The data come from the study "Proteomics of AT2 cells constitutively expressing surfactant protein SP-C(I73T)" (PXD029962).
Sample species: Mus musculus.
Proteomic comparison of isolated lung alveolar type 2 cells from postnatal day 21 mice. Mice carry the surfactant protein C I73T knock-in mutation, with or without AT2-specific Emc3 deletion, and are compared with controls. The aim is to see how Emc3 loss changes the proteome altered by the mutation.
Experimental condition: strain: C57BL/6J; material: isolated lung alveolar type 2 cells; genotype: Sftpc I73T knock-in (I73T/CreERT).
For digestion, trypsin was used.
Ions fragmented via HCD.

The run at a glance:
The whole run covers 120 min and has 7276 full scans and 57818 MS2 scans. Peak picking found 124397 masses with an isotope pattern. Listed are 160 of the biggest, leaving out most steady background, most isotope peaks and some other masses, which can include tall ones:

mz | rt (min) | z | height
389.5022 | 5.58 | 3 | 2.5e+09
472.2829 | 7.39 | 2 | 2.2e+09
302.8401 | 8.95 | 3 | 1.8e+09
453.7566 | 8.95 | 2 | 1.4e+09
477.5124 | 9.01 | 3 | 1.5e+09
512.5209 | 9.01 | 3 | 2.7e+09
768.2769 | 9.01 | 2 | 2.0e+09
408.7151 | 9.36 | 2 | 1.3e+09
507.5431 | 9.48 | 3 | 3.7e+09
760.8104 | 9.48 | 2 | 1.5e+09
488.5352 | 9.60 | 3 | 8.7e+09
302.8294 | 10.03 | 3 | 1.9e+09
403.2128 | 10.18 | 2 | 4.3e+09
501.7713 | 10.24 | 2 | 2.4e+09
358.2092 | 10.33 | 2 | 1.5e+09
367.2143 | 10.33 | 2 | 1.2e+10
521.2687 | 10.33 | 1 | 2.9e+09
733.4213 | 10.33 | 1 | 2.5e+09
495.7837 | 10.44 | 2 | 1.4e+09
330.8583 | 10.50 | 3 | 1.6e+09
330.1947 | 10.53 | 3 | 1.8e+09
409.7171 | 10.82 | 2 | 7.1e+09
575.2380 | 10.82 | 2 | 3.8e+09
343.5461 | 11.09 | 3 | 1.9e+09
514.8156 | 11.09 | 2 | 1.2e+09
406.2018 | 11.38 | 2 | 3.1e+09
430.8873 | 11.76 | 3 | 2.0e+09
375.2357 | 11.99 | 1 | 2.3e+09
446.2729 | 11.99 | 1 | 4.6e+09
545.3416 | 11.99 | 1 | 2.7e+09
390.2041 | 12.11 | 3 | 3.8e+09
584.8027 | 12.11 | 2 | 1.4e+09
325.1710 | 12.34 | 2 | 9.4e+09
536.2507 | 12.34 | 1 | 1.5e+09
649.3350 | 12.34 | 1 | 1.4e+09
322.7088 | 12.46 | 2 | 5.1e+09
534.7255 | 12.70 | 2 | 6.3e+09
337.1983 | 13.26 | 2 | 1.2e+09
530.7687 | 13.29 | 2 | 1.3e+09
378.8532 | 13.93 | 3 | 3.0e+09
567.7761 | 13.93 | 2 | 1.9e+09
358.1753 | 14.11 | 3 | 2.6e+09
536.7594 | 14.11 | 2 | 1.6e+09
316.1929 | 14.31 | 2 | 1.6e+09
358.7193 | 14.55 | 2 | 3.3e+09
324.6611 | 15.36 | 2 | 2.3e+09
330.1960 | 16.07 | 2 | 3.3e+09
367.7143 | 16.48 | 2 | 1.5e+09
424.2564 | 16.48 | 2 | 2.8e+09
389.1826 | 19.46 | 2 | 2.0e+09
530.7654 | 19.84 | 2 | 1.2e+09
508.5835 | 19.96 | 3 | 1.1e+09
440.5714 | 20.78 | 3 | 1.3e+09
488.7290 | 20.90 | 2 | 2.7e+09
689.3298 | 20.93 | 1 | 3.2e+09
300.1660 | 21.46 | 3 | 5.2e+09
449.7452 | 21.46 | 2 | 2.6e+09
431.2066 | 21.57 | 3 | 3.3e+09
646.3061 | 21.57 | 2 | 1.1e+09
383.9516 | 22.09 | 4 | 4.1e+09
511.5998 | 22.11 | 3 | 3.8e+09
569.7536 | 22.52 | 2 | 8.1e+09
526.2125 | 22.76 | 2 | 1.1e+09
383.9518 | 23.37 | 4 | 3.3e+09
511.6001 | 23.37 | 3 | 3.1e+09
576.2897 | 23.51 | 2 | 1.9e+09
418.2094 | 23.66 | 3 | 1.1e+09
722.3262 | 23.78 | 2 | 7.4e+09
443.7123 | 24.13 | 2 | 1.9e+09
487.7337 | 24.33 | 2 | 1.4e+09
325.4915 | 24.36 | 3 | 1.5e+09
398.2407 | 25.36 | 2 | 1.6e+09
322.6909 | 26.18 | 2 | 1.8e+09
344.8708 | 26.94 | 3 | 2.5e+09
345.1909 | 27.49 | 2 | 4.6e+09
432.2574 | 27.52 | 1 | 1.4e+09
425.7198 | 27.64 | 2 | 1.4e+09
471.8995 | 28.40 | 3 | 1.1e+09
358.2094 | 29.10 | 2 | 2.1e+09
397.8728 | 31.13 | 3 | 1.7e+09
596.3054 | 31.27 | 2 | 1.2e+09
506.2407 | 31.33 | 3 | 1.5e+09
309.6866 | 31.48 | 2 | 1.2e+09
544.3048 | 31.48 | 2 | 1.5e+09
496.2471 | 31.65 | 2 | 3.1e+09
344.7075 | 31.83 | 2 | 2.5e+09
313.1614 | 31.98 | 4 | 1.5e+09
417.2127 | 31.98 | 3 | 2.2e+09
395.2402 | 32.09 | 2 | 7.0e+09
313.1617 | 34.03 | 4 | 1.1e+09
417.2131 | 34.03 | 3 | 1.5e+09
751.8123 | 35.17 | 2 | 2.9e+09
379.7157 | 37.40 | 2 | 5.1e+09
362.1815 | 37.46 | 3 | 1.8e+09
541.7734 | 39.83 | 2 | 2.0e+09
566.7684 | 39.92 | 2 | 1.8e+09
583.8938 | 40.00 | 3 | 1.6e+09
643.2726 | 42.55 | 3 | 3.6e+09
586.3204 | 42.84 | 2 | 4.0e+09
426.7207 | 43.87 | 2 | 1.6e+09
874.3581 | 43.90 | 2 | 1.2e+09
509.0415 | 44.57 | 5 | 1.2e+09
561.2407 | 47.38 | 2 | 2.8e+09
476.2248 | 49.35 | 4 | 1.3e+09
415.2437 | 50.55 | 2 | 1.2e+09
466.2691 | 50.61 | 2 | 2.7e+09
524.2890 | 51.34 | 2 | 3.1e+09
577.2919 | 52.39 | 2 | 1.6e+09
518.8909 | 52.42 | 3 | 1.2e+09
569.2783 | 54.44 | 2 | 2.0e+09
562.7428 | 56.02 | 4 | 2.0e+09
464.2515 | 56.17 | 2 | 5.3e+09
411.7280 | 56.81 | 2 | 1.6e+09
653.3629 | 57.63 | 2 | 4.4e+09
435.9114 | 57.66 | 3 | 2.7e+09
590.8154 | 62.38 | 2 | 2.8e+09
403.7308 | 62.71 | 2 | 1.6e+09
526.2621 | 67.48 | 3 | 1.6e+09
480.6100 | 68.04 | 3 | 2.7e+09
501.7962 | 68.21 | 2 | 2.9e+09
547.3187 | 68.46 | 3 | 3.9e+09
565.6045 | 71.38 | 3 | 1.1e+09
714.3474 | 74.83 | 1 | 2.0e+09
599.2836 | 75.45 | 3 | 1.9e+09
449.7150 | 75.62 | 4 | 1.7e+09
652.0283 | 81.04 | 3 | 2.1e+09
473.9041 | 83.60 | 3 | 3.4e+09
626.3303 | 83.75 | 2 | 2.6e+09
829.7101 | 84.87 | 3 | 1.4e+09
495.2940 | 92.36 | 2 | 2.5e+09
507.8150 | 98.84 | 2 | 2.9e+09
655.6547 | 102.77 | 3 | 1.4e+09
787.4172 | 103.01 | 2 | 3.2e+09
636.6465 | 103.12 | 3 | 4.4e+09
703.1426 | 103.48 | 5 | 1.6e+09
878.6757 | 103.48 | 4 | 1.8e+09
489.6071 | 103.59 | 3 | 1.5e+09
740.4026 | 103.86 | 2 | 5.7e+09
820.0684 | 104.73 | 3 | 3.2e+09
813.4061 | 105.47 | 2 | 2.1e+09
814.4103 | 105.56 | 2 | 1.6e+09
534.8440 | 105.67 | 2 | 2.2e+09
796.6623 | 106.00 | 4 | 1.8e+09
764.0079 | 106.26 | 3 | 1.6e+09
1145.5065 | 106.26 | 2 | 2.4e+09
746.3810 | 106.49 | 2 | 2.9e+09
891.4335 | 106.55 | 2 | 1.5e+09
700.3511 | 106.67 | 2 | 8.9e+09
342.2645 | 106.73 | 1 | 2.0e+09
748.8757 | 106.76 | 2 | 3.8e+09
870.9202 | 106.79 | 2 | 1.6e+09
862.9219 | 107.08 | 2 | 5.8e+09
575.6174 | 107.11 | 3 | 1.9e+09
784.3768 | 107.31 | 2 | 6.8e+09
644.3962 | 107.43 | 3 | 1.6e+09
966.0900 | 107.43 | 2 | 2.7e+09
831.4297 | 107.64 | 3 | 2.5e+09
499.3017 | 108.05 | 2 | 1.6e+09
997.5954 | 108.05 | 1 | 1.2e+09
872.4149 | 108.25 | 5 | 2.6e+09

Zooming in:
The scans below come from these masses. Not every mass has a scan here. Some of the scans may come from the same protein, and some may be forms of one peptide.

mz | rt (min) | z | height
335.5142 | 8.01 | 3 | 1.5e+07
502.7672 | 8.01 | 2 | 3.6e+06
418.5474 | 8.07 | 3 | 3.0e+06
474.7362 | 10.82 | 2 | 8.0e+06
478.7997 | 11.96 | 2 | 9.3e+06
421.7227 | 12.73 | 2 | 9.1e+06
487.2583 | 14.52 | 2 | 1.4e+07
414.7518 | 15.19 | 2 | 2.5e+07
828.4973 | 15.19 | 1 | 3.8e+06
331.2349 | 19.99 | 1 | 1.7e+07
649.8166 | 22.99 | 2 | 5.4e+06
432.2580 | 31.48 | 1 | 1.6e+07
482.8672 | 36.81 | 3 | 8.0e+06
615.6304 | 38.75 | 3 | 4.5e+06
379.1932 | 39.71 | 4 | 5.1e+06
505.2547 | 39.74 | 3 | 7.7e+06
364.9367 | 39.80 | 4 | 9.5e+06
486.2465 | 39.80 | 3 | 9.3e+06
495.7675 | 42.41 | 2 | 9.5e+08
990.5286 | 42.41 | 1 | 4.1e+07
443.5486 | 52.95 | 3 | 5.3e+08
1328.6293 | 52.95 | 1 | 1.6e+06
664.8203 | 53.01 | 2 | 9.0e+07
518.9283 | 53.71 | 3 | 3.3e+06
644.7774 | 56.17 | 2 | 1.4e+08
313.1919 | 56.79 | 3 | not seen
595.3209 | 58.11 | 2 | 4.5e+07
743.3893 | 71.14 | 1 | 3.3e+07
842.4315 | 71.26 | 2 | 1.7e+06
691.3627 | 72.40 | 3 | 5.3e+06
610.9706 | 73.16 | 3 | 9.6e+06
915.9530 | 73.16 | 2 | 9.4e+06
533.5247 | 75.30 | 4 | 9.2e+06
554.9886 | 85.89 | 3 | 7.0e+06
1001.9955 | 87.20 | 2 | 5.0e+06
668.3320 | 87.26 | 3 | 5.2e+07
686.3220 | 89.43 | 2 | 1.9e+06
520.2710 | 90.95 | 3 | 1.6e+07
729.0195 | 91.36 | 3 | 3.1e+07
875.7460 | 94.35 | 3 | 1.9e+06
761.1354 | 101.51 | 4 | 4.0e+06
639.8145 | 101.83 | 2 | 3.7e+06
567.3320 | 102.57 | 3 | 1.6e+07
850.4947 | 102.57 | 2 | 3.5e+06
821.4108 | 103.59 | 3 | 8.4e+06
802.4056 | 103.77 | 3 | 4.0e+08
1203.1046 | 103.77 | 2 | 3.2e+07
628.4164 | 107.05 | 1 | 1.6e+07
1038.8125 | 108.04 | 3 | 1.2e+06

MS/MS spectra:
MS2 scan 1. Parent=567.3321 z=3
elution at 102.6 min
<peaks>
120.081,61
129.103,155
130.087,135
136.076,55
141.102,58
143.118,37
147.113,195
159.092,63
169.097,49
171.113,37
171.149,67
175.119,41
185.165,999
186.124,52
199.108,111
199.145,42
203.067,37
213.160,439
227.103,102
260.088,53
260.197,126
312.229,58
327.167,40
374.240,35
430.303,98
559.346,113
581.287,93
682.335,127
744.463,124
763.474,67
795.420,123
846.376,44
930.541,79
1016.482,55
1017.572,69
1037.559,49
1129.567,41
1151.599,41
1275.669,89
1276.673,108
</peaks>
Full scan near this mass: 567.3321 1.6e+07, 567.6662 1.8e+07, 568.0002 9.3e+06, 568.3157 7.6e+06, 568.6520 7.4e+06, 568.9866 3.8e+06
Possible peptides: {"IVVLGSNSWK[Carbamidomethyl]EGLLK": "strong"}
From: SEC14-like 3 (S. cerevisiae) (Sec14l3, Q5SQ27)
Labelled peaks:
147.113  y1
260.197  y2
430.303  y4
559.346  y5
744.463  y6
930.541  y7
1017.572  y8
1275.669  y11
213.160  b2
312.229  b3
129.103  y1-H2O
130.087  y1-NH3
185.165  a2
143.118  internal LG-CO
171.113  internal LG
171.149  internal VV-CO
199.145  internal VV
159.092  imm. W
1276.673  y11 isotope

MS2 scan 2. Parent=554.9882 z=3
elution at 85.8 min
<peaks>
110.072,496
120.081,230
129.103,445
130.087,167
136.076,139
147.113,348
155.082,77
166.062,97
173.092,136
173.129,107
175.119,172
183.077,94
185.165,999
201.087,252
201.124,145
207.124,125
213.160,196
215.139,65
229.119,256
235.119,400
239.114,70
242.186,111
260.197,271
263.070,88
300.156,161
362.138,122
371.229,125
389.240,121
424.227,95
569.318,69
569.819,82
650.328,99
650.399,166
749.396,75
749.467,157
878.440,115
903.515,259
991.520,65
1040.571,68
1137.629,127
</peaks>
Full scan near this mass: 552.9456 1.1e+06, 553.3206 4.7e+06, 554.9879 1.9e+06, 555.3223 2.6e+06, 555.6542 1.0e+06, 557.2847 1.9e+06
Possible peptides: {"LVEALPHNTSLVELK": "very strong"}
From: Tropomodulin-1 (Tmod1, P49813)
Labelled peaks:
147.113  y1
260.197  y2
389.240  y3
903.515  y8
1040.571  y9
1137.629  y10
569.318  y10++
213.160  b2
129.103  y1-H2O
130.087  y1-NH3
242.186  y2-H2O
371.229  y3-H2O
185.165  a2
173.092  internal EA-CO
173.129  internal SL-CO
183.077  internal EA-H2O
201.087  internal EA
201.124  internal SL
207.124  internal PH-CO
229.119  internal VE
235.119  internal PH
300.156  internal VEA
650.328  internal PHNTSL
110.072  imm. H
569.819  y10++ isotope

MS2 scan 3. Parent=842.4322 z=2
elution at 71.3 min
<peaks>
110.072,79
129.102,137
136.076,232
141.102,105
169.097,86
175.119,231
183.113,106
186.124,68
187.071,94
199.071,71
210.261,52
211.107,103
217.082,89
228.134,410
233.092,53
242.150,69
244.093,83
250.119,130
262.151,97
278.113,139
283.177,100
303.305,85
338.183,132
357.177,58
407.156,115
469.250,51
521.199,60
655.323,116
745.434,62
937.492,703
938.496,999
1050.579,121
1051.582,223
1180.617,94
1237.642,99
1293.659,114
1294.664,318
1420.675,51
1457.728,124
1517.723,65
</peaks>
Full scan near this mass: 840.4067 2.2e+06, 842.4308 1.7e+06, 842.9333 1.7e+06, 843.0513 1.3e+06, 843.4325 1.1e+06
Possible peptides: {"INYGGEIPK[Carbamidomethyl]SMYVR": "weak"}
From: SEC14-like 3 (S. cerevisiae) (Sec14l3, Q5SQ27), if the peptide is right
Labelled peaks:
175.119  y1
655.323  y5
937.492  y7
469.250  y7++
1050.579  y8
1293.659  y11
228.134  b2
211.107  b2-NH3
244.093  internal GGE
278.113  internal YGG
357.177  internal GGEI
407.156  internal YGGE
136.076  imm. Y

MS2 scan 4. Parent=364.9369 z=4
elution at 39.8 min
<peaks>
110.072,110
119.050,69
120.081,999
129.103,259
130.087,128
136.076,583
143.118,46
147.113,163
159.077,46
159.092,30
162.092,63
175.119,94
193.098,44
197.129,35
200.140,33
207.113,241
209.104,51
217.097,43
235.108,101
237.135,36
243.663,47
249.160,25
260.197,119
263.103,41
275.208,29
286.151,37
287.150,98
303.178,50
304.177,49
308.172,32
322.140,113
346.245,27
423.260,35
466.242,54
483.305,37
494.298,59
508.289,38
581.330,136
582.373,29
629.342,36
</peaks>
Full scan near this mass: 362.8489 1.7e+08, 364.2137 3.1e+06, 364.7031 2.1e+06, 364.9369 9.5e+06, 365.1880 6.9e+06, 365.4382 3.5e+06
Possible peptides: {"FDNTYSFVHAKK": "very strong"}
From: SEC14-like 3 (S. cerevisiae) (Sec14l3, Q5SQ27)
Labelled peaks:
147.113  y1
275.208  y2
346.245  y3
483.305  y4
582.373  y5
263.103  b2
129.103  y1-H2O
130.087  y1-NH3
235.108  a2
200.140  internal AK
209.104  internal HA
237.135  internal VH
308.172  internal VHA
110.072  imm. H
120.081  imm. F
136.076  imm. Y

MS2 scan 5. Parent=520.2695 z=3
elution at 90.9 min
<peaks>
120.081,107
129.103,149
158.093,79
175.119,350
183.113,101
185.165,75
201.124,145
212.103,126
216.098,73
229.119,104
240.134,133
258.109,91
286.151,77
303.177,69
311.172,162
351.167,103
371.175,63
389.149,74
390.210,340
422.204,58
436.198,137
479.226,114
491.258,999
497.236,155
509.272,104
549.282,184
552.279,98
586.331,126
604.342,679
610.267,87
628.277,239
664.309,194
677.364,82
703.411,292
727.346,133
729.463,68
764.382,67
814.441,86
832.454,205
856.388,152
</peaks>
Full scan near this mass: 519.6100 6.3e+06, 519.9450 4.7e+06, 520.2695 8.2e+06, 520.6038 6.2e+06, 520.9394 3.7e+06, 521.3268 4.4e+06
Possible peptides: {"[Gln->pyro-Glu]-QKAGEMVEVLTSQR": "very strong"}
From: SEC14-like 3 (S. cerevisiae) (Sec14l3, Q5SQ27)
Labelled peaks:
175.119  y1
303.177  y2
390.210  y3
491.258  y4
604.342  y5
703.411  y6
832.454  y7
240.134  b2
311.172  b3
497.236  b5
628.277  b6
727.346  b7
856.388  b8
158.093  y1-NH3
286.151  y2-NH3
586.331  y5-H2O
814.441  y7-H2O
351.167  b4-NH3
479.226  b5-H2O
610.267  b6-H2O
201.124  internal VE-CO
216.098  internal SQ
229.119  internal VE
258.109  internal AGE
389.149  internal AGEM
Probably co-isolated: VPTPNVSVVDLTC[Carbamidomethyl]R (3+, m/z 519.61): y3 436.198, b5 509.272, y4 549.282, y5 664.309

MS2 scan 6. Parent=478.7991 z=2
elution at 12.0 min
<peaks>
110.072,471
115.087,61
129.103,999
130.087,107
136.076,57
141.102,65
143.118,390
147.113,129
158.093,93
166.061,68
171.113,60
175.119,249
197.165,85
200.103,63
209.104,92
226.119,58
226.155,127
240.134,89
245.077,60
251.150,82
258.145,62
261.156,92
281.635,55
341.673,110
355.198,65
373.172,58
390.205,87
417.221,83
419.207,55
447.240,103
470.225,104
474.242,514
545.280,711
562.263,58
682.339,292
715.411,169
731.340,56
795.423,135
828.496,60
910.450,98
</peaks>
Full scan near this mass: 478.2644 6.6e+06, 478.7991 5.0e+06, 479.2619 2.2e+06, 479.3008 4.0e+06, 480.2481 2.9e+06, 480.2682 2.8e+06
Possible peptides: {"KIAQAQGLK": "strong"}
From: Adenosine 5'-monophosphoramidase HINT2 (Hint2, Q9D0S9)
Labelled peaks:
147.113  y1
715.411  y7
828.496  y8
129.103  y1-H2O
130.087  y1-NH3

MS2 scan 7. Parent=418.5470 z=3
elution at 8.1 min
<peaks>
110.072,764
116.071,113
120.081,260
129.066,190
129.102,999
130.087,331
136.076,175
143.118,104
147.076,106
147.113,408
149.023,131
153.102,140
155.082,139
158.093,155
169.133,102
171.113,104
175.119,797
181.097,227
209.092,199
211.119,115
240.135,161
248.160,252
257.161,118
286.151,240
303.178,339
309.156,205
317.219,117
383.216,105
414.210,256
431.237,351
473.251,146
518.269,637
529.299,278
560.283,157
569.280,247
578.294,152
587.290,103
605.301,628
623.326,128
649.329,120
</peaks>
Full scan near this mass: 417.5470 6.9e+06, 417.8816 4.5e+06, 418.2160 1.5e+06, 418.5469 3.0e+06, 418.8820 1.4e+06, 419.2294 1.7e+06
Possible peptides: {"KQFSSASSQQR": "very strong"}
From: Translation initiation factor eIF2B subunit gamma (Eif2b3, B1AUN2)
Labelled peaks:
175.119  y1
303.178  y2
431.237  y3
518.269  y4
605.301  y5
257.161  b2
578.294  b5
649.329  b6
158.093  y1-NH3
286.151  y2-NH3
414.210  y3-NH3
587.290  y5-H2O
240.135  b2-NH3
120.081  b2-H2O++
473.251  b4-H2O
560.283  b5-H2O

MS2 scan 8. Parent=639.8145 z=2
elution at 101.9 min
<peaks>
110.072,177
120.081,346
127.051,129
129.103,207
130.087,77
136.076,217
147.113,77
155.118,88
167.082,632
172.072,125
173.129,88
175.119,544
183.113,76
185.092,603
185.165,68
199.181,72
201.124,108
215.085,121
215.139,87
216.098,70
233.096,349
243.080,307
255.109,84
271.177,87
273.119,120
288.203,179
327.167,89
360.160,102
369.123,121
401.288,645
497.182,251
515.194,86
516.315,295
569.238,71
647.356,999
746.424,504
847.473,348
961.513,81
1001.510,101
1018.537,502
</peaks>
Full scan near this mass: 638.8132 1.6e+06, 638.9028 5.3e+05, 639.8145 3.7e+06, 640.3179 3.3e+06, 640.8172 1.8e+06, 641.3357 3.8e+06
Possible peptides: {"EMGNTVMDIIR": "very strong"}
From: CD82 antigen (Cd82, P40237)
Labelled peaks:
175.119  y1
288.203  y2
401.288  y3
516.315  y4
647.356  y5
746.424  y6
847.473  y7
961.513  y8
1018.537  y9
271.177  y2-NH3
1001.510  y9-NH3
243.080  b2-H2O
515.194  b5-H2O
233.096  a2
172.072  internal GN
173.129  internal TV-CO
183.113  internal TV-H2O
201.124  internal TV
216.098  internal NT
255.109  internal GNT-H2O
273.119  internal GNT
360.160  internal MDI

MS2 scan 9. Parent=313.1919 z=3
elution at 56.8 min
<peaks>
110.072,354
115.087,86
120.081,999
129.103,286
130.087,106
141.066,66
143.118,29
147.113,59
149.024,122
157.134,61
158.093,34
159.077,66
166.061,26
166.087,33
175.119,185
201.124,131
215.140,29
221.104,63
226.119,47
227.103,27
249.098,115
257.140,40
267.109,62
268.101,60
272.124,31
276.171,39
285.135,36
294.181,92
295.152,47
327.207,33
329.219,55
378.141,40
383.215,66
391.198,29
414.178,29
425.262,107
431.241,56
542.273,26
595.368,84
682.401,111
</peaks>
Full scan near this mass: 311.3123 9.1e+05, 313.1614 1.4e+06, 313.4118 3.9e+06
Possible peptides: {"AALSGLLHR": "very strong"}
From: Trifunctional enzyme subunit beta, mitochondrial (Hadhb, Q99JY0)
Labelled peaks:
175.119  y1
425.262  y3
595.368  y5
682.401  y6
158.093  y1-NH3
295.152  y2-NH3
115.087  a2
110.072  imm. H

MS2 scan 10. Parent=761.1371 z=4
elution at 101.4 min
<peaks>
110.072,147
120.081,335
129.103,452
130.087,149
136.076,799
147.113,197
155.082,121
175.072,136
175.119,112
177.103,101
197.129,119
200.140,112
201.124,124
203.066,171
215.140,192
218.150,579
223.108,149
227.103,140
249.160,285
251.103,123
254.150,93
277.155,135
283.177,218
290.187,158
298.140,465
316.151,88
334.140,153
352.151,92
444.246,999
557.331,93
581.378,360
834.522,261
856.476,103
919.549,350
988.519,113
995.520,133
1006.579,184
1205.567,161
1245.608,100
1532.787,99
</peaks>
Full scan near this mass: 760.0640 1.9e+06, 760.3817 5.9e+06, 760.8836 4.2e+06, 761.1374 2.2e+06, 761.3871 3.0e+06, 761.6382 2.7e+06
Possible peptides: {"DSITSYLTGEPGKIEANGNHTAEVIPEAK": "strong"}
From: Ankyrin-3 (Ank3, G5E8K5)
Labelled peaks:
147.113  y1
218.150  y2
444.246  y4
557.331  y5
856.476  y8
203.066  b2
316.151  b3
129.103  y1-H2O
130.087  y1-NH3
200.140  y2-H2O
201.124  y2-NH3
298.140  b3-H2O
175.072  a2
155.082  internal PG
197.129  internal IT-H2O
215.140  internal IT
223.108  internal SY-CO
227.103  internal EP
249.160  internal YL-CO
251.103  internal SY
277.155  internal YL
283.177  internal PGK
334.140  internal TSY-H2O
352.151  internal TSY
110.072  imm. H
136.076  imm. Y

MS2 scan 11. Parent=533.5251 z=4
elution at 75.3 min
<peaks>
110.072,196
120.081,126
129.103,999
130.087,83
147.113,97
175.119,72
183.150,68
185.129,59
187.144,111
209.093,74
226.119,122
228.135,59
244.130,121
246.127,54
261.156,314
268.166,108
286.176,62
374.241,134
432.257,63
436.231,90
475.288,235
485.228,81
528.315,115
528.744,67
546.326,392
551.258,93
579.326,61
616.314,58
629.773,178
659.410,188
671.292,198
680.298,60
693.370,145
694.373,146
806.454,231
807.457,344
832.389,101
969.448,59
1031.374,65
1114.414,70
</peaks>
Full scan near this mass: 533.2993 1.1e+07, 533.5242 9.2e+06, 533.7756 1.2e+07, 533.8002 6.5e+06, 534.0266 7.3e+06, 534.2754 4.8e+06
Possible peptides: {"KVC[Carbamidomethyl]IDSEHSSDTLLATLNK": "very strong"}
From: Copper transport protein ATOX1 (Atox1, O08997)
Labelled peaks:
147.113  y1
261.156  y2
374.241  y3
475.288  y4
546.326  y5
659.410  y6
616.314  b5
832.389  b7
969.448  b8
485.228  b8++
528.744  b9++
629.773  b11++
680.298  b12++
129.103  y1-H2O
130.087  y1-NH3
244.130  y2-NH3
528.315  y5-H2O
671.292  b12-H2O++
185.129  internal LA
228.135  internal LN
268.166  internal LAT-H2O
286.176  internal LAT
110.072  imm. H

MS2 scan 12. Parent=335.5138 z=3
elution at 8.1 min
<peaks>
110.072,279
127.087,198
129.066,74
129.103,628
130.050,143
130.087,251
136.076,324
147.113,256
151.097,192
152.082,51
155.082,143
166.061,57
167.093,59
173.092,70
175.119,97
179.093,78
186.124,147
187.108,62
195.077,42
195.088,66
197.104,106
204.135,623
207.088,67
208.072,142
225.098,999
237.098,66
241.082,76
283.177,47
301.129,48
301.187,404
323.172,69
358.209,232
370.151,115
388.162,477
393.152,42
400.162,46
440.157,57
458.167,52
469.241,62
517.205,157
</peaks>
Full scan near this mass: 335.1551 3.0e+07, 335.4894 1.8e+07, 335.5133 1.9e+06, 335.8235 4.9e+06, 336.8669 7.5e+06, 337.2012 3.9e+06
Possible peptides: {"TAKGEEEIK": "strong"}
From: PH-interacting protein (Phip, Q8VDD9)
Labelled peaks:
147.113  y1
173.092  b2
301.187  b3
151.097  b3++
358.209  b4
129.103  y1-H2O
130.087  y1-NH3
155.082  b2-H2O
283.177  b3-H2O
469.241  b5-H2O

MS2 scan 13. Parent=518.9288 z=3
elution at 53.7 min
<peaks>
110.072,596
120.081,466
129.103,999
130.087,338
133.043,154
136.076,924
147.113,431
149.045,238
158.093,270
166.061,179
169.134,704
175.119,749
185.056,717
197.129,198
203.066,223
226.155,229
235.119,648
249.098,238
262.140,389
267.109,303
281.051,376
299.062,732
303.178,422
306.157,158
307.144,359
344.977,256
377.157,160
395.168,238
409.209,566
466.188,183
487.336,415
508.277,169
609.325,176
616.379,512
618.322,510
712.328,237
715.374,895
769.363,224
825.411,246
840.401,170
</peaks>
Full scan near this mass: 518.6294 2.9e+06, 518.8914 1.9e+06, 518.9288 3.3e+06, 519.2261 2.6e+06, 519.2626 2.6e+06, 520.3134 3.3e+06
Possible peptides: {"EHQFGLGAPVSEAGR": "very strong"}
From: Testis specific 10 (Tsga10, A0A668KLF4)
Labelled peaks:
175.119  y1
303.178  y3
618.322  y6
715.374  y7
267.109  b2
395.168  b3
769.363  b7
840.401  b8
158.093  y1-NH3
249.098  b2-H2O
377.157  b3-H2O
110.072  imm. H
120.081  imm. F
Probably co-isolated: GGGEPKGELLEAIKR (3+, m/z 518.63): y4 487.336, y5 616.379, b8 712.328, b9 825.411

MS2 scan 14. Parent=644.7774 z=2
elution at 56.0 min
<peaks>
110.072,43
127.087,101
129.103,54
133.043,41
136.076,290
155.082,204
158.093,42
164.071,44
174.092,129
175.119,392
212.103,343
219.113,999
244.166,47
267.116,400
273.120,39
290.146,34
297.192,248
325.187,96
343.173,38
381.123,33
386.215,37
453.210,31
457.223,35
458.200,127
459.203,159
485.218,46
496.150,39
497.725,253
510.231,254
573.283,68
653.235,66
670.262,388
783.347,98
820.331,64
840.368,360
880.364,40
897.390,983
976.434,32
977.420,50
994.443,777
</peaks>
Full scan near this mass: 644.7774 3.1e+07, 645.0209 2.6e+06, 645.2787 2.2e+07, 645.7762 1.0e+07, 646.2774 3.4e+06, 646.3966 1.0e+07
Possible peptides: {"YMPGGLC[Carbamidomethyl]GYDR": "very strong"}
From: SEC14-like 3 (S. cerevisiae) (Sec14l3, Q5SQ27)
Labelled peaks:
175.119  y1
290.146  y2
453.210  y3
510.231  y4
670.262  y5
783.347  y6
840.368  y7
897.390  y8
994.443  y9
497.725  y9++
158.093  y1-NH3
273.120  y2-NH3
653.235  y5-NH3
880.364  y8-NH3
976.434  y9-H2O
977.420  y9-NH3
267.116  a2
127.087  internal PG-CO
155.082  internal PG
212.103  internal PGG
325.187  internal PGGL
381.123  internal C[Carbamidomethyl]GY
485.218  internal PGGLC[Carbamidomethyl]
496.150  internal C[Carbamidomethyl]GYD
133.043  imm. C(cam)
136.076  imm. Y

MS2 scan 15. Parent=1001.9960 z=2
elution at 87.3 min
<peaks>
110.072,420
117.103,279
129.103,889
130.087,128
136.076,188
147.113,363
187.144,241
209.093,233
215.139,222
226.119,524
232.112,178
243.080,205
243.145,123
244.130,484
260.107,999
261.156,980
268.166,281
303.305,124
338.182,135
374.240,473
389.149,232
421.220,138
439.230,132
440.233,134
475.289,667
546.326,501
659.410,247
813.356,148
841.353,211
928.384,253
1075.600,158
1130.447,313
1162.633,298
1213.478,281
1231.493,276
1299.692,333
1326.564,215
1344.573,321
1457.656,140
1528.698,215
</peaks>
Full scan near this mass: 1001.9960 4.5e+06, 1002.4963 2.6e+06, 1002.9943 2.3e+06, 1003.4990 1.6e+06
Against scan 11, the neutral mass is about 128.09 Da lighter. Shared peaks include scan 11's y1, y2, y3, y4, y5 and y6. Moved by the same mass: scan 11's b8 to 841.353 (b7 here).
Possible peptides: {"VC[Carbamidomethyl]IDSEHSSDTLLATLNK": "very strong"}
From: Copper transport protein ATOX1 (Atox1, O08997)
Labelled peaks:
147.113  y1
261.156  y2
374.240  y3
475.289  y4
546.326  y5
659.410  y6
1075.600  y10
1162.633  y11
1299.692  y12
260.107  b2
841.353  b7
928.384  b8
1130.447  b10
1231.493  b11
1344.573  b12
1457.656  b13
1528.698  b14
129.103  y1-H2O
130.087  y1-NH3
243.145  y2-H2O
244.130  y2-NH3
1213.478  b11-H2O
1326.564  b12-H2O
232.112  a2
813.356  a7
187.144  internal TL-CO
215.139  internal TL
389.149  internal C[Carbamidomethyl]ID
110.072  imm. H

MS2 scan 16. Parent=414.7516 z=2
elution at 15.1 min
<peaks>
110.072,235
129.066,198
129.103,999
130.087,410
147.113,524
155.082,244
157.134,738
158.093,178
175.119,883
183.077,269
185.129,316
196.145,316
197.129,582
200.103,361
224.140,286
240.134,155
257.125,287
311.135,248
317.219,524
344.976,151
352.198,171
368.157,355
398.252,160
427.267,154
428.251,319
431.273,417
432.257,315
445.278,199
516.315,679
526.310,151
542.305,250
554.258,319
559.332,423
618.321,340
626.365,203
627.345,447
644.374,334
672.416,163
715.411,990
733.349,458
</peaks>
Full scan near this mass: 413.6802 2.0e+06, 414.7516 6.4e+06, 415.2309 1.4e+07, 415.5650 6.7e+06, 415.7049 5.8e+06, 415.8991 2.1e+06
Possible peptides: {"IAQAQGLK": "very strong"}
From: Adenosine 5'-monophosphoramidase HINT2 (Hint2, Q9D0S9)
Labelled peaks:
147.113  y1
317.219  y3
445.278  y4
516.315  y5
644.374  y6
715.411  y7
185.129  b2
129.103  y1-H2O
130.087  y1-NH3
427.267  y4-H2O
428.251  y4-NH3
627.345  y6-NH3
157.134  a2
257.125  internal AQG

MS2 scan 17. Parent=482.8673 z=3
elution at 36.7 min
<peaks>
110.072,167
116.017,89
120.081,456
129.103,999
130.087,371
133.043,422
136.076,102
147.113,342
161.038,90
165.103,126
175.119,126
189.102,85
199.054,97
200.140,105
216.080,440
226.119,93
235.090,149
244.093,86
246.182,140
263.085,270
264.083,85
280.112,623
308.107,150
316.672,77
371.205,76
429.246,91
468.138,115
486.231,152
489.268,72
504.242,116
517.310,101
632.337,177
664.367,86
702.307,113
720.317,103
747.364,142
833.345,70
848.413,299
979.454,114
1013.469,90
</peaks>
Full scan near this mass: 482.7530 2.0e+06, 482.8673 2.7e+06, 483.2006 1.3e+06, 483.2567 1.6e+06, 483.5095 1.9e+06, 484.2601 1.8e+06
Possible peptides: {"C[Carbamidomethyl]FC[Carbamidomethyl]MTDDRVDK": "very strong"}
From: Ankyrin-3 (Ank3, G5E8K5)
Labelled peaks:
147.113  y1
517.310  y4
632.337  y5
316.672  y5++
747.364  y6
848.413  y7
979.454  y8
308.107  b2
468.138  b3
129.103  y1-H2O
130.087  y1-NH3
133.043  a1
280.112  a2
371.205  internal DRV
486.231  internal DDRV
120.081  imm. F

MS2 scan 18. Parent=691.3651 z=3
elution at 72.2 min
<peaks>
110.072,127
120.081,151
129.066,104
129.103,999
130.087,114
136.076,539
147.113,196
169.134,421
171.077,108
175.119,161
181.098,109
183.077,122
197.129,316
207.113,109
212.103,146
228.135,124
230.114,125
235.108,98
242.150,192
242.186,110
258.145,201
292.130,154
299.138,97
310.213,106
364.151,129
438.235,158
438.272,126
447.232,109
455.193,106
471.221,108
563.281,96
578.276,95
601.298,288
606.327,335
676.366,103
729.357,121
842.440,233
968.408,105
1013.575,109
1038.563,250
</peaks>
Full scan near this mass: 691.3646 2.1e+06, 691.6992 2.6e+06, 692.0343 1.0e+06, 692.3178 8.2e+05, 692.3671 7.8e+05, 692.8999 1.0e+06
Possible peptides: {"LKAYEAQTEPVLQYYQK": "very strong"}
From: GTP:AMP phosphotransferase AK3, mitochondrial (Ak3, Q9WTP7)
Labelled peaks:
147.113  y1
438.235  y3
601.298  y4
729.357  y5
842.440  y6
1038.563  y8
242.186  b2
676.366  b6
129.103  y1-H2O
130.087  y1-NH3
258.145  y2-NH3
310.213  internal PVL
364.151  internal AYE
438.272  internal PVLQ
455.193  internal QYY
136.076  imm. Y

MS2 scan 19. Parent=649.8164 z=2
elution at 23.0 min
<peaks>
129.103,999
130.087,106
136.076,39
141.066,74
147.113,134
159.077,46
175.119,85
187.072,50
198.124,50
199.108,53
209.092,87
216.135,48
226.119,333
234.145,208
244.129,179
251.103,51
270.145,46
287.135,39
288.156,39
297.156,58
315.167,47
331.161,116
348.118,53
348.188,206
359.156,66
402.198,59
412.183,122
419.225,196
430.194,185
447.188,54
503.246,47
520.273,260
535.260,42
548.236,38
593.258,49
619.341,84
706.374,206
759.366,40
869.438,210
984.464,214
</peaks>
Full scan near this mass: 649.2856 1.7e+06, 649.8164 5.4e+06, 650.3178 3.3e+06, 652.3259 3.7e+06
Possible peptides: {"ADKDYSVTANSK": "very strong"}
From: L-lactate dehydrogenase B chain (Ldhb, P16125)
Labelled peaks:
147.113  y1
234.145  y2
348.188  y3
419.225  y4
520.273  y5
619.341  y6
706.374  y7
869.438  y8
984.464  y9
187.072  b2
315.167  b3
430.194  b4
593.258  b5
129.103  y1-H2O
130.087  y1-NH3
216.135  y2-H2O
331.161  y3-NH3
402.198  y4-NH3
503.246  y5-NH3
297.156  b3-H2O
412.183  b4-H2O
159.077  a2
244.129  internal DK
251.103  internal YS
270.145  internal SVT-H2O
287.135  internal TAN
288.156  internal SVT
359.156  internal DKD
136.076  imm. Y

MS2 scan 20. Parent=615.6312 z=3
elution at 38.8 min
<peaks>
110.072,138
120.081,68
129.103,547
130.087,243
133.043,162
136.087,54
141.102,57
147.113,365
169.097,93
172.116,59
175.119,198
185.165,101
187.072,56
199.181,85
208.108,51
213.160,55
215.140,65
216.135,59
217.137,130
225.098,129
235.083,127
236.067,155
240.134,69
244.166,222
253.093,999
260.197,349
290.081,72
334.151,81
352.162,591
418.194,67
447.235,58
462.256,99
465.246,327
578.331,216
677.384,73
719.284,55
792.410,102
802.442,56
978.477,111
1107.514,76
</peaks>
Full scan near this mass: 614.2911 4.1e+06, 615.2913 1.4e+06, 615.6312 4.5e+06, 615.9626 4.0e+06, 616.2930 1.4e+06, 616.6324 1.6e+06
Possible peptides: {"DHVLLC[Carbamidomethyl]EGEDSKSDLK": "very strong"}
From: Jupiter microtubule associated homolog 2 (Jpt2, Q6PGH2)
Labelled peaks:
147.113  y1
260.197  y2
462.256  y4
677.384  y6
792.410  y7
978.477  y9
1107.514  y10
253.093  b2
352.162  b3
465.246  b4
578.331  b5
129.103  y1-H2O
130.087  y1-NH3
235.083  b2-H2O
334.151  b3-H2O
447.235  b4-H2O
225.098  a2
185.165  internal VL-CO
187.072  internal EG
213.160  internal VL
216.135  internal SK
290.081  internal C[Carbamidomethyl]E
418.194  internal DSKS
110.072  imm. H
133.043  imm. C(cam)

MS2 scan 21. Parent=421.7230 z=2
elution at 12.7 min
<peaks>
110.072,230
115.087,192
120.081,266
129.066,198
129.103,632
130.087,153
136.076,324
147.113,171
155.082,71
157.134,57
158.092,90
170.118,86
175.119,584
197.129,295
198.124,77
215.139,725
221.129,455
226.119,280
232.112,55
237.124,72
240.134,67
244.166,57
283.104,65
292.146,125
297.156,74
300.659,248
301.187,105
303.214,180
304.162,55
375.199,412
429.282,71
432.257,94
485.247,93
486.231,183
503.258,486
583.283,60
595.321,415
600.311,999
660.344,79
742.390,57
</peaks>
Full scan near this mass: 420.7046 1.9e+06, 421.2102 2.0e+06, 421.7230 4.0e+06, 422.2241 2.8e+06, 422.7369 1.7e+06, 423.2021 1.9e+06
Possible peptides: no reliable match

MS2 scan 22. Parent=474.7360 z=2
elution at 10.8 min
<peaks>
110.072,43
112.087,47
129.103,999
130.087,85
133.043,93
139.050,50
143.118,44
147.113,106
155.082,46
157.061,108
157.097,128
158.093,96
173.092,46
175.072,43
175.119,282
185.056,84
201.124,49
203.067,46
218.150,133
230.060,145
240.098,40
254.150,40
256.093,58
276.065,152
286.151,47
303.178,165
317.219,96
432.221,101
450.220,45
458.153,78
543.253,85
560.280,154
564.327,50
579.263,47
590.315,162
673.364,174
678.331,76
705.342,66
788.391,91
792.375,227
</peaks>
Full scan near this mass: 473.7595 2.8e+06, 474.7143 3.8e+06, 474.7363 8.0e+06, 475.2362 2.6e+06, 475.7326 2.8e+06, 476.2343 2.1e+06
Possible peptides: {"GVSDGSEVAK": "very strong"}
From: Adenosine 5'-monophosphoramidase HINT2 (Hint2, Q9D0S9)
Labelled peaks:
147.113  y1
218.150  y2
317.219  y3
590.315  y6
705.342  y7
792.375  y8
157.097  b2
130.087  y1-NH3
201.124  y2-NH3
129.103  a2
175.072  internal SD-CO
185.056  internal SD-H2O
203.067  internal SD

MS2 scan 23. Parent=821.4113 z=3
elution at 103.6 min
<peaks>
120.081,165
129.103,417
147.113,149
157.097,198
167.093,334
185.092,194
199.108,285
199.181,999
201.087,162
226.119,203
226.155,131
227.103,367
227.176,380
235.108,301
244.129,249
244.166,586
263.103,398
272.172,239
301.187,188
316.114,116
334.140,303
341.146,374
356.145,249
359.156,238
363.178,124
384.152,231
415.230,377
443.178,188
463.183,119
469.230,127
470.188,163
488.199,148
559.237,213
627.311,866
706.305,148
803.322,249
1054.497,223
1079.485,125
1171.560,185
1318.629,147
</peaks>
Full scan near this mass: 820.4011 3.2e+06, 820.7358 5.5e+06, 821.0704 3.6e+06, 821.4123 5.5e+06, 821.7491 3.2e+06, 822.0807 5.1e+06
Possible peptides: {"LISPEELPAH[Carbamidomethyl]FGGTLTDPDGNPK": "very weak"}
From: SEC14-like 3 (S. cerevisiae) (Sec14l3, Q5SQ27), if the peptide is right
Labelled peaks:
147.113  y1
244.166  y2
415.230  y4
627.311  y6
1171.560  y12
1318.629  y13
227.176  b2
129.103  y1-H2O
226.155  y2-H2O
199.181  a2
356.145  internal PEE
363.178  internal PAH[Carbamidomethyl]
384.152  internal PDGN
443.178  internal SPEE
469.230  internal PEEL
120.081  imm. F

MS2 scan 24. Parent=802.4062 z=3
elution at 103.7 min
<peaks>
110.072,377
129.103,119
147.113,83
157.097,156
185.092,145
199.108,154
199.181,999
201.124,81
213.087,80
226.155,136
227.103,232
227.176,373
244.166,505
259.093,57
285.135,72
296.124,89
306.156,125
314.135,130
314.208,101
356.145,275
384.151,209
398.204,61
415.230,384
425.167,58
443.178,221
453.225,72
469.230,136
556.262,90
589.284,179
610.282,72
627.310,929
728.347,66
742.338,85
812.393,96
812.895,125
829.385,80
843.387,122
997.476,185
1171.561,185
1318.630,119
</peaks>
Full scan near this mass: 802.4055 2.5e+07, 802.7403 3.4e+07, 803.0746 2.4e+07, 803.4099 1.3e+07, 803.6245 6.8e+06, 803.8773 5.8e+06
Possible peptides: {"LISPEELPAHFGGTLTDPDGNPK": "very strong"}
From: SEC14-like 3 (S. cerevisiae) (Sec14l3, Q5SQ27)
Labelled peaks:
147.113  y1
244.166  y2
415.230  y4
627.310  y6
742.338  y7
843.387  y8
1171.561  y12
1318.630  y13
728.347  y14++
812.393  y16++
227.176  b2
314.208  b3
129.103  y1-H2O
226.155  y2-H2O
398.204  y4-NH3
610.282  y6-NH3
199.181  a2
157.097  internal SP-CO
185.092  internal SP
199.108  internal PE-CO
201.124  internal IS
213.087  internal DP
227.103  internal PE
259.093  internal EE
285.135  internal HF
296.124  internal SPE-H2O
306.156  internal PAH
314.135  internal SPE
356.145  internal PEE
384.151  internal PDGN
443.178  internal SPEE
453.225  internal PAHF
469.230  internal PEEL
110.072  imm. H
812.895  y16++ isotope

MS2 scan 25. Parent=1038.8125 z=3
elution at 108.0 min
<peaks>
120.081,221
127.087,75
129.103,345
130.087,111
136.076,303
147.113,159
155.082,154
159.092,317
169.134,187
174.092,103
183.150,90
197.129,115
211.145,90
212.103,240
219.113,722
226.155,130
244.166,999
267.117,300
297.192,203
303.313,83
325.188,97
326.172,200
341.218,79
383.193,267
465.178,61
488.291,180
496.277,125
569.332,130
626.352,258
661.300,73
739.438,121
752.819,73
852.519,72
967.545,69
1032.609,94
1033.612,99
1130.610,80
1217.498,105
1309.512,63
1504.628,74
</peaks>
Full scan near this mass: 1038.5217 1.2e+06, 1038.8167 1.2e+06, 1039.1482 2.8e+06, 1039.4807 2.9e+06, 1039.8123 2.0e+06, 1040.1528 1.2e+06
Possible peptides: {"YMPGGLC[Carbamidomethyl]GYDRDGC[Carbamidomethyl]PVWYDIIGPLDPK": "strong"}
From: SEC14-like 3 (S. cerevisiae) (Sec14l3, Q5SQ27)
Labelled peaks:
147.113  y1
244.166  y2
569.332  y5
626.352  y6
739.438  y7
852.519  y8
967.545  y9
1130.610  y10
129.103  y1-H2O
130.087  y1-NH3
226.155  y2-H2O
267.117  a2
127.087  internal PG-CO
155.082  internal PG
169.134  internal PV-CO
183.150  internal PL-CO
197.129  internal PV
211.145  internal PL
212.103  internal PGG
325.188  internal PGGL
326.172  internal PLD
383.193  internal GPLD
465.178  internal WYD
661.300  internal PVWYD
136.076  imm. Y
159.092  imm. W

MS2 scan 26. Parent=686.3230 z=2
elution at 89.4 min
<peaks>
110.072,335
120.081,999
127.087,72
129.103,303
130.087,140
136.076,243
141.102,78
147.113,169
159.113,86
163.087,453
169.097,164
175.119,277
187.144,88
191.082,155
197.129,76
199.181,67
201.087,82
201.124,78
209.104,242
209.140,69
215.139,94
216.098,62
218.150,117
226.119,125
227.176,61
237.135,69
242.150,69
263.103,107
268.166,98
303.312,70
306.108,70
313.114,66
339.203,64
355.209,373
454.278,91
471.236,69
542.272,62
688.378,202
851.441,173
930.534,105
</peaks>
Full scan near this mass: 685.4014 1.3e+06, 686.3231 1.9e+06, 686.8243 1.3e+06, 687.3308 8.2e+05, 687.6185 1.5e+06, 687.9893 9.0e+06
Possible peptides: {"[Carbamyl]-FDNTYSFVHAK": "strong"}
From: SEC14-like 3 (S. cerevisiae) (Sec14l3, Q5SQ27)
Labelled peaks:
147.113  y1
218.150  y2
355.209  y3
454.278  y4
688.378  y6
851.441  y7
191.082  b1
306.108  b2
129.103  y1-H2O
130.087  y1-NH3
201.124  y2-NH3
163.087  a1
209.104  internal HA
209.140  internal VH-CO
216.098  internal NT
237.135  internal VH
471.236  internal SFVH
110.072  imm. H
120.081  imm. F
136.076  imm. Y

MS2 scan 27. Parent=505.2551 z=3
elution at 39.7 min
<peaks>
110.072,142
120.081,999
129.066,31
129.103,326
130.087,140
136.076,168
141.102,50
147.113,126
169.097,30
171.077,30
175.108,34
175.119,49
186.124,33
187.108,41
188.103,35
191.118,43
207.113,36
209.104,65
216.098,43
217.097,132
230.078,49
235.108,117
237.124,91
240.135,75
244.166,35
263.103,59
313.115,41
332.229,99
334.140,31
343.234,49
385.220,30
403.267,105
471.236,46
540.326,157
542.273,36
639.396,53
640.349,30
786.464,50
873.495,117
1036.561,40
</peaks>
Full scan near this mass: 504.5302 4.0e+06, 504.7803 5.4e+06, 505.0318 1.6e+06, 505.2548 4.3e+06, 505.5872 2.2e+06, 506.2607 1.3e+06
Compared with scan 4, the neutral mass is about 57.02 Da heavier. The peaks in common include that scan's b2 and y1. Shifted by that mass: that scan's y2 to 332.229, y3 to 403.267, y4 to 540.326, y5 to 639.396.
Possible peptides: {"FDNTYSFVHAK[Carbamidomethyl]K": "strong"}
From: SEC14-like 3 (S. cerevisiae) (Sec14l3, Q5SQ27)
Labelled peaks:
147.113  y1
332.229  y2
403.267  y3
540.326  y4
639.396  y5
786.464  y6
873.495  y7
1036.561  y8
263.103  b2
129.103  y1-H2O
130.087  y1-NH3
385.220  y6-NH3++
235.108  a2
188.103  internal NT-CO
209.104  internal HA
216.098  internal NT
230.078  internal DN
471.236  internal SFVH
110.072  imm. H
120.081  imm. F
136.076  imm. Y

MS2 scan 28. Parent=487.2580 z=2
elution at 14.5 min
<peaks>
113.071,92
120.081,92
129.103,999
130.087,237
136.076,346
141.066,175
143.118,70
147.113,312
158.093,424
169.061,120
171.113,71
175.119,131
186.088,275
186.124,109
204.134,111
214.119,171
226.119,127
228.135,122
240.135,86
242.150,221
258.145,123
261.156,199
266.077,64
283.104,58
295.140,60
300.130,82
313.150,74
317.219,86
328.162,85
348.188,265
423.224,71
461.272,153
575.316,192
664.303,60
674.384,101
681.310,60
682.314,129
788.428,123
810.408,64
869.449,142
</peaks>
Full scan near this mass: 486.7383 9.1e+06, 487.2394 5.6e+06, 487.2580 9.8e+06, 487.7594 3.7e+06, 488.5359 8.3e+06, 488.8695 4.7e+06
Possible peptides: {"NANVNLSNK": "very strong"}
From: Ankyrin-3 (Ank3, G5E8K5)
Labelled peaks:
147.113  y1
261.156  y2
348.188  y3
461.272  y4
575.316  y5
674.384  y6
788.428  y7
186.088  b2
300.130  b3
129.103  y1-H2O
130.087  y1-NH3
169.061  b2-NH3
283.104  b3-NH3
158.093  a2
328.162  internal NVN

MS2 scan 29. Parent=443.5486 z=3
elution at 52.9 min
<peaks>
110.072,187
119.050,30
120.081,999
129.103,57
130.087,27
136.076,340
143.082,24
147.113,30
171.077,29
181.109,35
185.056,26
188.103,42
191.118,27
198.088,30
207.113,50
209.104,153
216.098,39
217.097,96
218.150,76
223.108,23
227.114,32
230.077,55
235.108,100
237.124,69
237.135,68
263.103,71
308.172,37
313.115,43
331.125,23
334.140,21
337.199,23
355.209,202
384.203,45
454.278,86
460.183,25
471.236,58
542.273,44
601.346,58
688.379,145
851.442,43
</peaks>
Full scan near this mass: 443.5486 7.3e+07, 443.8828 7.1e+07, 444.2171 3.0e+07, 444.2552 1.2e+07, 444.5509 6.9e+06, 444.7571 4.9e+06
Against scan 26, this peptide measures about 43.01 Da lighter. Recurring here: scan 26's y1, y2, y3, y4, y6 and y7. Shifted by that mass: that scan's b2 to 263.103.
Possible peptides: {"FDNTYSFVHAK": "very strong"}
From: SEC14-like 3 (S. cerevisiae) (Sec14l3, Q5SQ27)
Labelled peaks:
147.113  y1
218.150  y2
355.209  y3
454.278  y4
601.346  y5
688.379  y6
851.442  y7
263.103  b2
129.103  y1-H2O
130.087  y1-NH3
337.199  y3-H2O
460.183  b4-H2O
235.108  a2
181.109  internal HA-CO
188.103  internal NT-CO
198.088  internal NT-H2O
209.104  internal HA
216.098  internal NT
230.077  internal DN
237.135  internal VH
308.172  internal VHA
313.115  internal DNT-H2O
331.125  internal DNT
384.203  internal FVH
471.236  internal SFVH
110.072  imm. H
120.081  imm. F
136.076  imm. Y

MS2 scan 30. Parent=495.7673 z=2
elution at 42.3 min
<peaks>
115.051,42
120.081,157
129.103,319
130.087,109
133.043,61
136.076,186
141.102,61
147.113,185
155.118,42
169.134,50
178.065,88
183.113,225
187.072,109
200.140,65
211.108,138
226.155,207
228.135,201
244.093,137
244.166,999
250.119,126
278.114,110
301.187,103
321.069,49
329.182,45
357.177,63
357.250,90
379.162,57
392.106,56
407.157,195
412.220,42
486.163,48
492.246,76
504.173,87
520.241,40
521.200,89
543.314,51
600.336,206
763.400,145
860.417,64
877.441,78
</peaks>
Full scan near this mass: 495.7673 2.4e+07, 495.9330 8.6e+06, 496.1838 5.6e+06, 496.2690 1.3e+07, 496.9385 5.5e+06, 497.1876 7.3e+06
Possible peptides: {"INYGGEIPK": "very strong"}
From: SEC14-like 3 (S. cerevisiae) (Sec14l3, Q5SQ27)
Labelled peaks:
147.113  y1
244.166  y2
357.250  y3
543.314  y5
600.336  y6
763.400  y7
877.441  y8
228.135  b2
129.103  y1-H2O
130.087  y1-NH3
226.155  y2-H2O
860.417  y8-NH3
211.108  b2-NH3
200.140  a2
115.051  internal GG
187.072  internal GE
244.093  internal GGE
250.119  internal NY-CO
278.114  internal NY
357.177  internal GGEI
407.157  internal YGGE
136.076  imm. Y

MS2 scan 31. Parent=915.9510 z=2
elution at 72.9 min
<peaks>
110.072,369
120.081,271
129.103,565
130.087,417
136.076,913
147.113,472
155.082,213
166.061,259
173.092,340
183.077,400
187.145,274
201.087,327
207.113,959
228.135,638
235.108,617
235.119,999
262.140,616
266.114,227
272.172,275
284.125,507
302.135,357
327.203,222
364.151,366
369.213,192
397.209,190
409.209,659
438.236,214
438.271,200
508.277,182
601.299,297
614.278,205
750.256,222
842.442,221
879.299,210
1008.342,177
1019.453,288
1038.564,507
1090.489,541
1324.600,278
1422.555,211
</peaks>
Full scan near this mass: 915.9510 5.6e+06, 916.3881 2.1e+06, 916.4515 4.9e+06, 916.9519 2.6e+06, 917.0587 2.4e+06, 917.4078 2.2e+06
Relative to scan 18, this peptide measures about 241.19 Da lighter. Shared peaks include that scan's y1, y3, y4, y6 and y8.
Possible peptides: {"AYEAQTEPVLQYYQK": "very strong"}
From: GTP:AMP phosphotransferase AK3, mitochondrial (Ak3, Q9WTP7)
Labelled peaks:
147.113  y1
438.236  y3
601.299  y4
842.442  y6
1038.564  y8
235.108  b2
364.151  b3
129.103  y1-H2O
130.087  y1-NH3
207.113  a2
438.271  internal PVLQ
136.076  imm. Y

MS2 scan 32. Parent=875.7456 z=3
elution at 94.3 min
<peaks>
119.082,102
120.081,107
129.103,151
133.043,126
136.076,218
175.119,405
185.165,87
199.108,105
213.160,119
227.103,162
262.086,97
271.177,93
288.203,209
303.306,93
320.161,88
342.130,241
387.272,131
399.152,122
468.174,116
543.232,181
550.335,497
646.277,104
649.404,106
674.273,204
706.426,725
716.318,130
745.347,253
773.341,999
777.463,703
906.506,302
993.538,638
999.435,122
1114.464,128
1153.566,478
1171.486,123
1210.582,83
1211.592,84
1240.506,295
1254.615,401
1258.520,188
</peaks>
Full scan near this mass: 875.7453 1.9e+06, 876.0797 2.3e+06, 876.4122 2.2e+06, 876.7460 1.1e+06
Possible peptides: {"YNAH[Carbamidomethyl]MVPEDGSLTC[Carbamidomethyl]SEAGVYVLR": "weak", "[Carbamidomethyl]-YNAHMVPEDGSLTC[Carbamidomethyl]SEAGVYVLR": "very weak"}
From: SEC14-like 3 (S. cerevisiae) (Sec14l3, Q5SQ27), if the peptide is right
Labelled peaks for the first candidate:
175.119  y1
288.203  y2
387.272  y3
550.335  y4
649.404  y5
706.426  y6
777.463  y7
906.506  y8
993.538  y9
1153.566  y10
1254.615  y11
543.232  b4
674.273  b5
773.341  b6
999.435  b8
1114.464  b9
1171.486  b10
1258.520  b11
271.177  y2-NH3
1240.506  b11-H2O
646.277  a5
745.347  a6
185.165  internal VL-CO
199.108  internal PE-CO
213.160  internal VL
227.103  internal PE
262.086  internal TC[Carbamidomethyl]
320.161  internal GVY
342.130  internal PED
399.152  internal PEDG
133.043  imm. C(cam)
136.076  imm. Y

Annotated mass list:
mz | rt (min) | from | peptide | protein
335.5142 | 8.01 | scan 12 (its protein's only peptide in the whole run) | TAKGEEEIK | Phip (rests on one peptide)
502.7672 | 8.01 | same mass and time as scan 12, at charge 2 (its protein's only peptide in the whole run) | TAKGEEEIK | Phip (rests on one peptide)
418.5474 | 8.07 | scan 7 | KQFSSASSQQR | Eif2b3
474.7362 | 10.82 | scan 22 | GVSDGSEVAK | Hint2
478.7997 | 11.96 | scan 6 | KIAQAQGLK | Hint2
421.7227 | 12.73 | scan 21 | unlabelled | -
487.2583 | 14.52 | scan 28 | NANVNLSNK | Ank3
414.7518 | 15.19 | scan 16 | IAQAQGLK | Hint2
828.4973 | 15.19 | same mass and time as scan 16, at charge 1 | IAQAQGLK | Hint2
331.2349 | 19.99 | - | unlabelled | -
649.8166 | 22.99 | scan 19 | ADKDYSVTANSK | Ldhb
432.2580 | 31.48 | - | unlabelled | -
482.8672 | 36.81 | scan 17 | C[Carbamidomethyl]FC[Carbamidomethyl]MTDDRVDK | Ank3
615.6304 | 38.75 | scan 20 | DHVLLC[Carbamidomethyl]EGEDSKSDLK | Jpt2
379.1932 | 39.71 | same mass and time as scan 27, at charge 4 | FDNTYSFVHAK[Carbamidomethyl]K | Sec14l3
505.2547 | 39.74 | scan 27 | FDNTYSFVHAK[Carbamidomethyl]K | Sec14l3
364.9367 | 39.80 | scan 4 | FDNTYSFVHAKK | Sec14l3
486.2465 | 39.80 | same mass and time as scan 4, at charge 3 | FDNTYSFVHAKK | Sec14l3
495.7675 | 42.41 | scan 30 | INYGGEIPK | Sec14l3
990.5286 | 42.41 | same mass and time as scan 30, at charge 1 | INYGGEIPK | Sec14l3
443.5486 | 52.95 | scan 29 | FDNTYSFVHAK | Sec14l3
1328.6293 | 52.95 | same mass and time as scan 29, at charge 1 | FDNTYSFVHAK | Sec14l3
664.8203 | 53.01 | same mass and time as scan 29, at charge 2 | FDNTYSFVHAK | Sec14l3
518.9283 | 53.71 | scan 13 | EHQFGLGAPVSEAGR | Tsga10
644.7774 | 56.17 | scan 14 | YMPGGLC[Carbamidomethyl]GYDR | Sec14l3
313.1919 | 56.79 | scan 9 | AALSGLLHR | Hadhb
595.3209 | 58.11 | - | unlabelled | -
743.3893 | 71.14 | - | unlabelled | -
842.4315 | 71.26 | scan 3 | INYGGEIPK[Carbamidomethyl]SMYVR (only a guess) | Sec14l3, if the peptide is right
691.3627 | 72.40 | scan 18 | LKAYEAQTEPVLQYYQK | Ak3
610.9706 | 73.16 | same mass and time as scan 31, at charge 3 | AYEAQTEPVLQYYQK | Ak3
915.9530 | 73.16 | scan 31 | AYEAQTEPVLQYYQK | Ak3
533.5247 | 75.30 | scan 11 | KVC[Carbamidomethyl]IDSEHSSDTLLATLNK | Atox1
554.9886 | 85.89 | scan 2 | LVEALPHNTSLVELK | Tmod1
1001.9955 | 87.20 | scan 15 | VC[Carbamidomethyl]IDSEHSSDTLLATLNK | Atox1
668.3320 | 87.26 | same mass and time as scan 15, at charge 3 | VC[Carbamidomethyl]IDSEHSSDTLLATLNK | Atox1
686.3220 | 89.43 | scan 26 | [Carbamyl]-FDNTYSFVHAK | Sec14l3
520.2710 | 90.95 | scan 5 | [Gln->pyro-Glu]-QKAGEMVEVLTSQR | Sec14l3
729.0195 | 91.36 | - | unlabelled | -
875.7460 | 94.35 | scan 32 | YNAH[Carbamidomethyl]MVPEDGSLTC[Carbamidomethyl]SEAGVYVLR (uncertain) | Sec14l3, if the peptide is right
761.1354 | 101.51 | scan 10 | DSITSYLTGEPGKIEANGNHTAEVIPEAK | Ank3
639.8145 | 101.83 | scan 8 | EMGNTVMDIIR | Cd82
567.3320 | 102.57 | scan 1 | IVVLGSNSWK[Carbamidomethyl]EGLLK | Sec14l3
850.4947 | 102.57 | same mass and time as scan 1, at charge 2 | IVVLGSNSWK[Carbamidomethyl]EGLLK | Sec14l3
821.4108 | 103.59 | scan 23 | LISPEELPAH[Carbamidomethyl]FGGTLTDPDGNPK (only a guess) | Sec14l3, if the peptide is right
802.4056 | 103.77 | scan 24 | LISPEELPAHFGGTLTDPDGNPK | Sec14l3
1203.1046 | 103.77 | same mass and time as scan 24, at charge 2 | LISPEELPAHFGGTLTDPDGNPK | Sec14l3
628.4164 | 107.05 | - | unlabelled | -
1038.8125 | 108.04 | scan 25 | YMPGGLC[Carbamidomethyl]GYDRDGC[Carbamidomethyl]PVWYDIIGPLDPK | Sec14l3

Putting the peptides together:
- Scans 1, 4, 5, 14, 24, 25, 26, 27, 29 and 30: 8 peptides of SEC14-like 3 (S. cerevisiae) (Sec14l3, Q5SQ27). These scans cover residues 83-109, 217-254, 259-267, 329-342 and 366-377 of its 401 residues. Scans 3, 23 and 32 may belong here too.
- Scans 6, 16 and 22: 3 peptides of Adenosine 5'-monophosphoramidase HINT2 (Hint2, Q9D0S9). These scans cover residues 33-42 and 120-128 of its 163 residues.
- Scans 10, 17 and 28: 3 peptides of Ankyrin-3 (Ank3, G5E8K5). These scans cover residues 670-678, 1331-1341 and 1819-1847 of its 1961 residues.
- Scans 11 and 15: 2 peptides of Copper transport protein ATOX1 (Atox1, O08997). These scans cover residues 39-57 of its 68 residues.
- Scans 18 and 31: 2 peptides of GTP:AMP phosphotransferase AK3, mitochondrial (Ak3, Q9WTP7). These scans cover residues 173-189 of its 227 residues.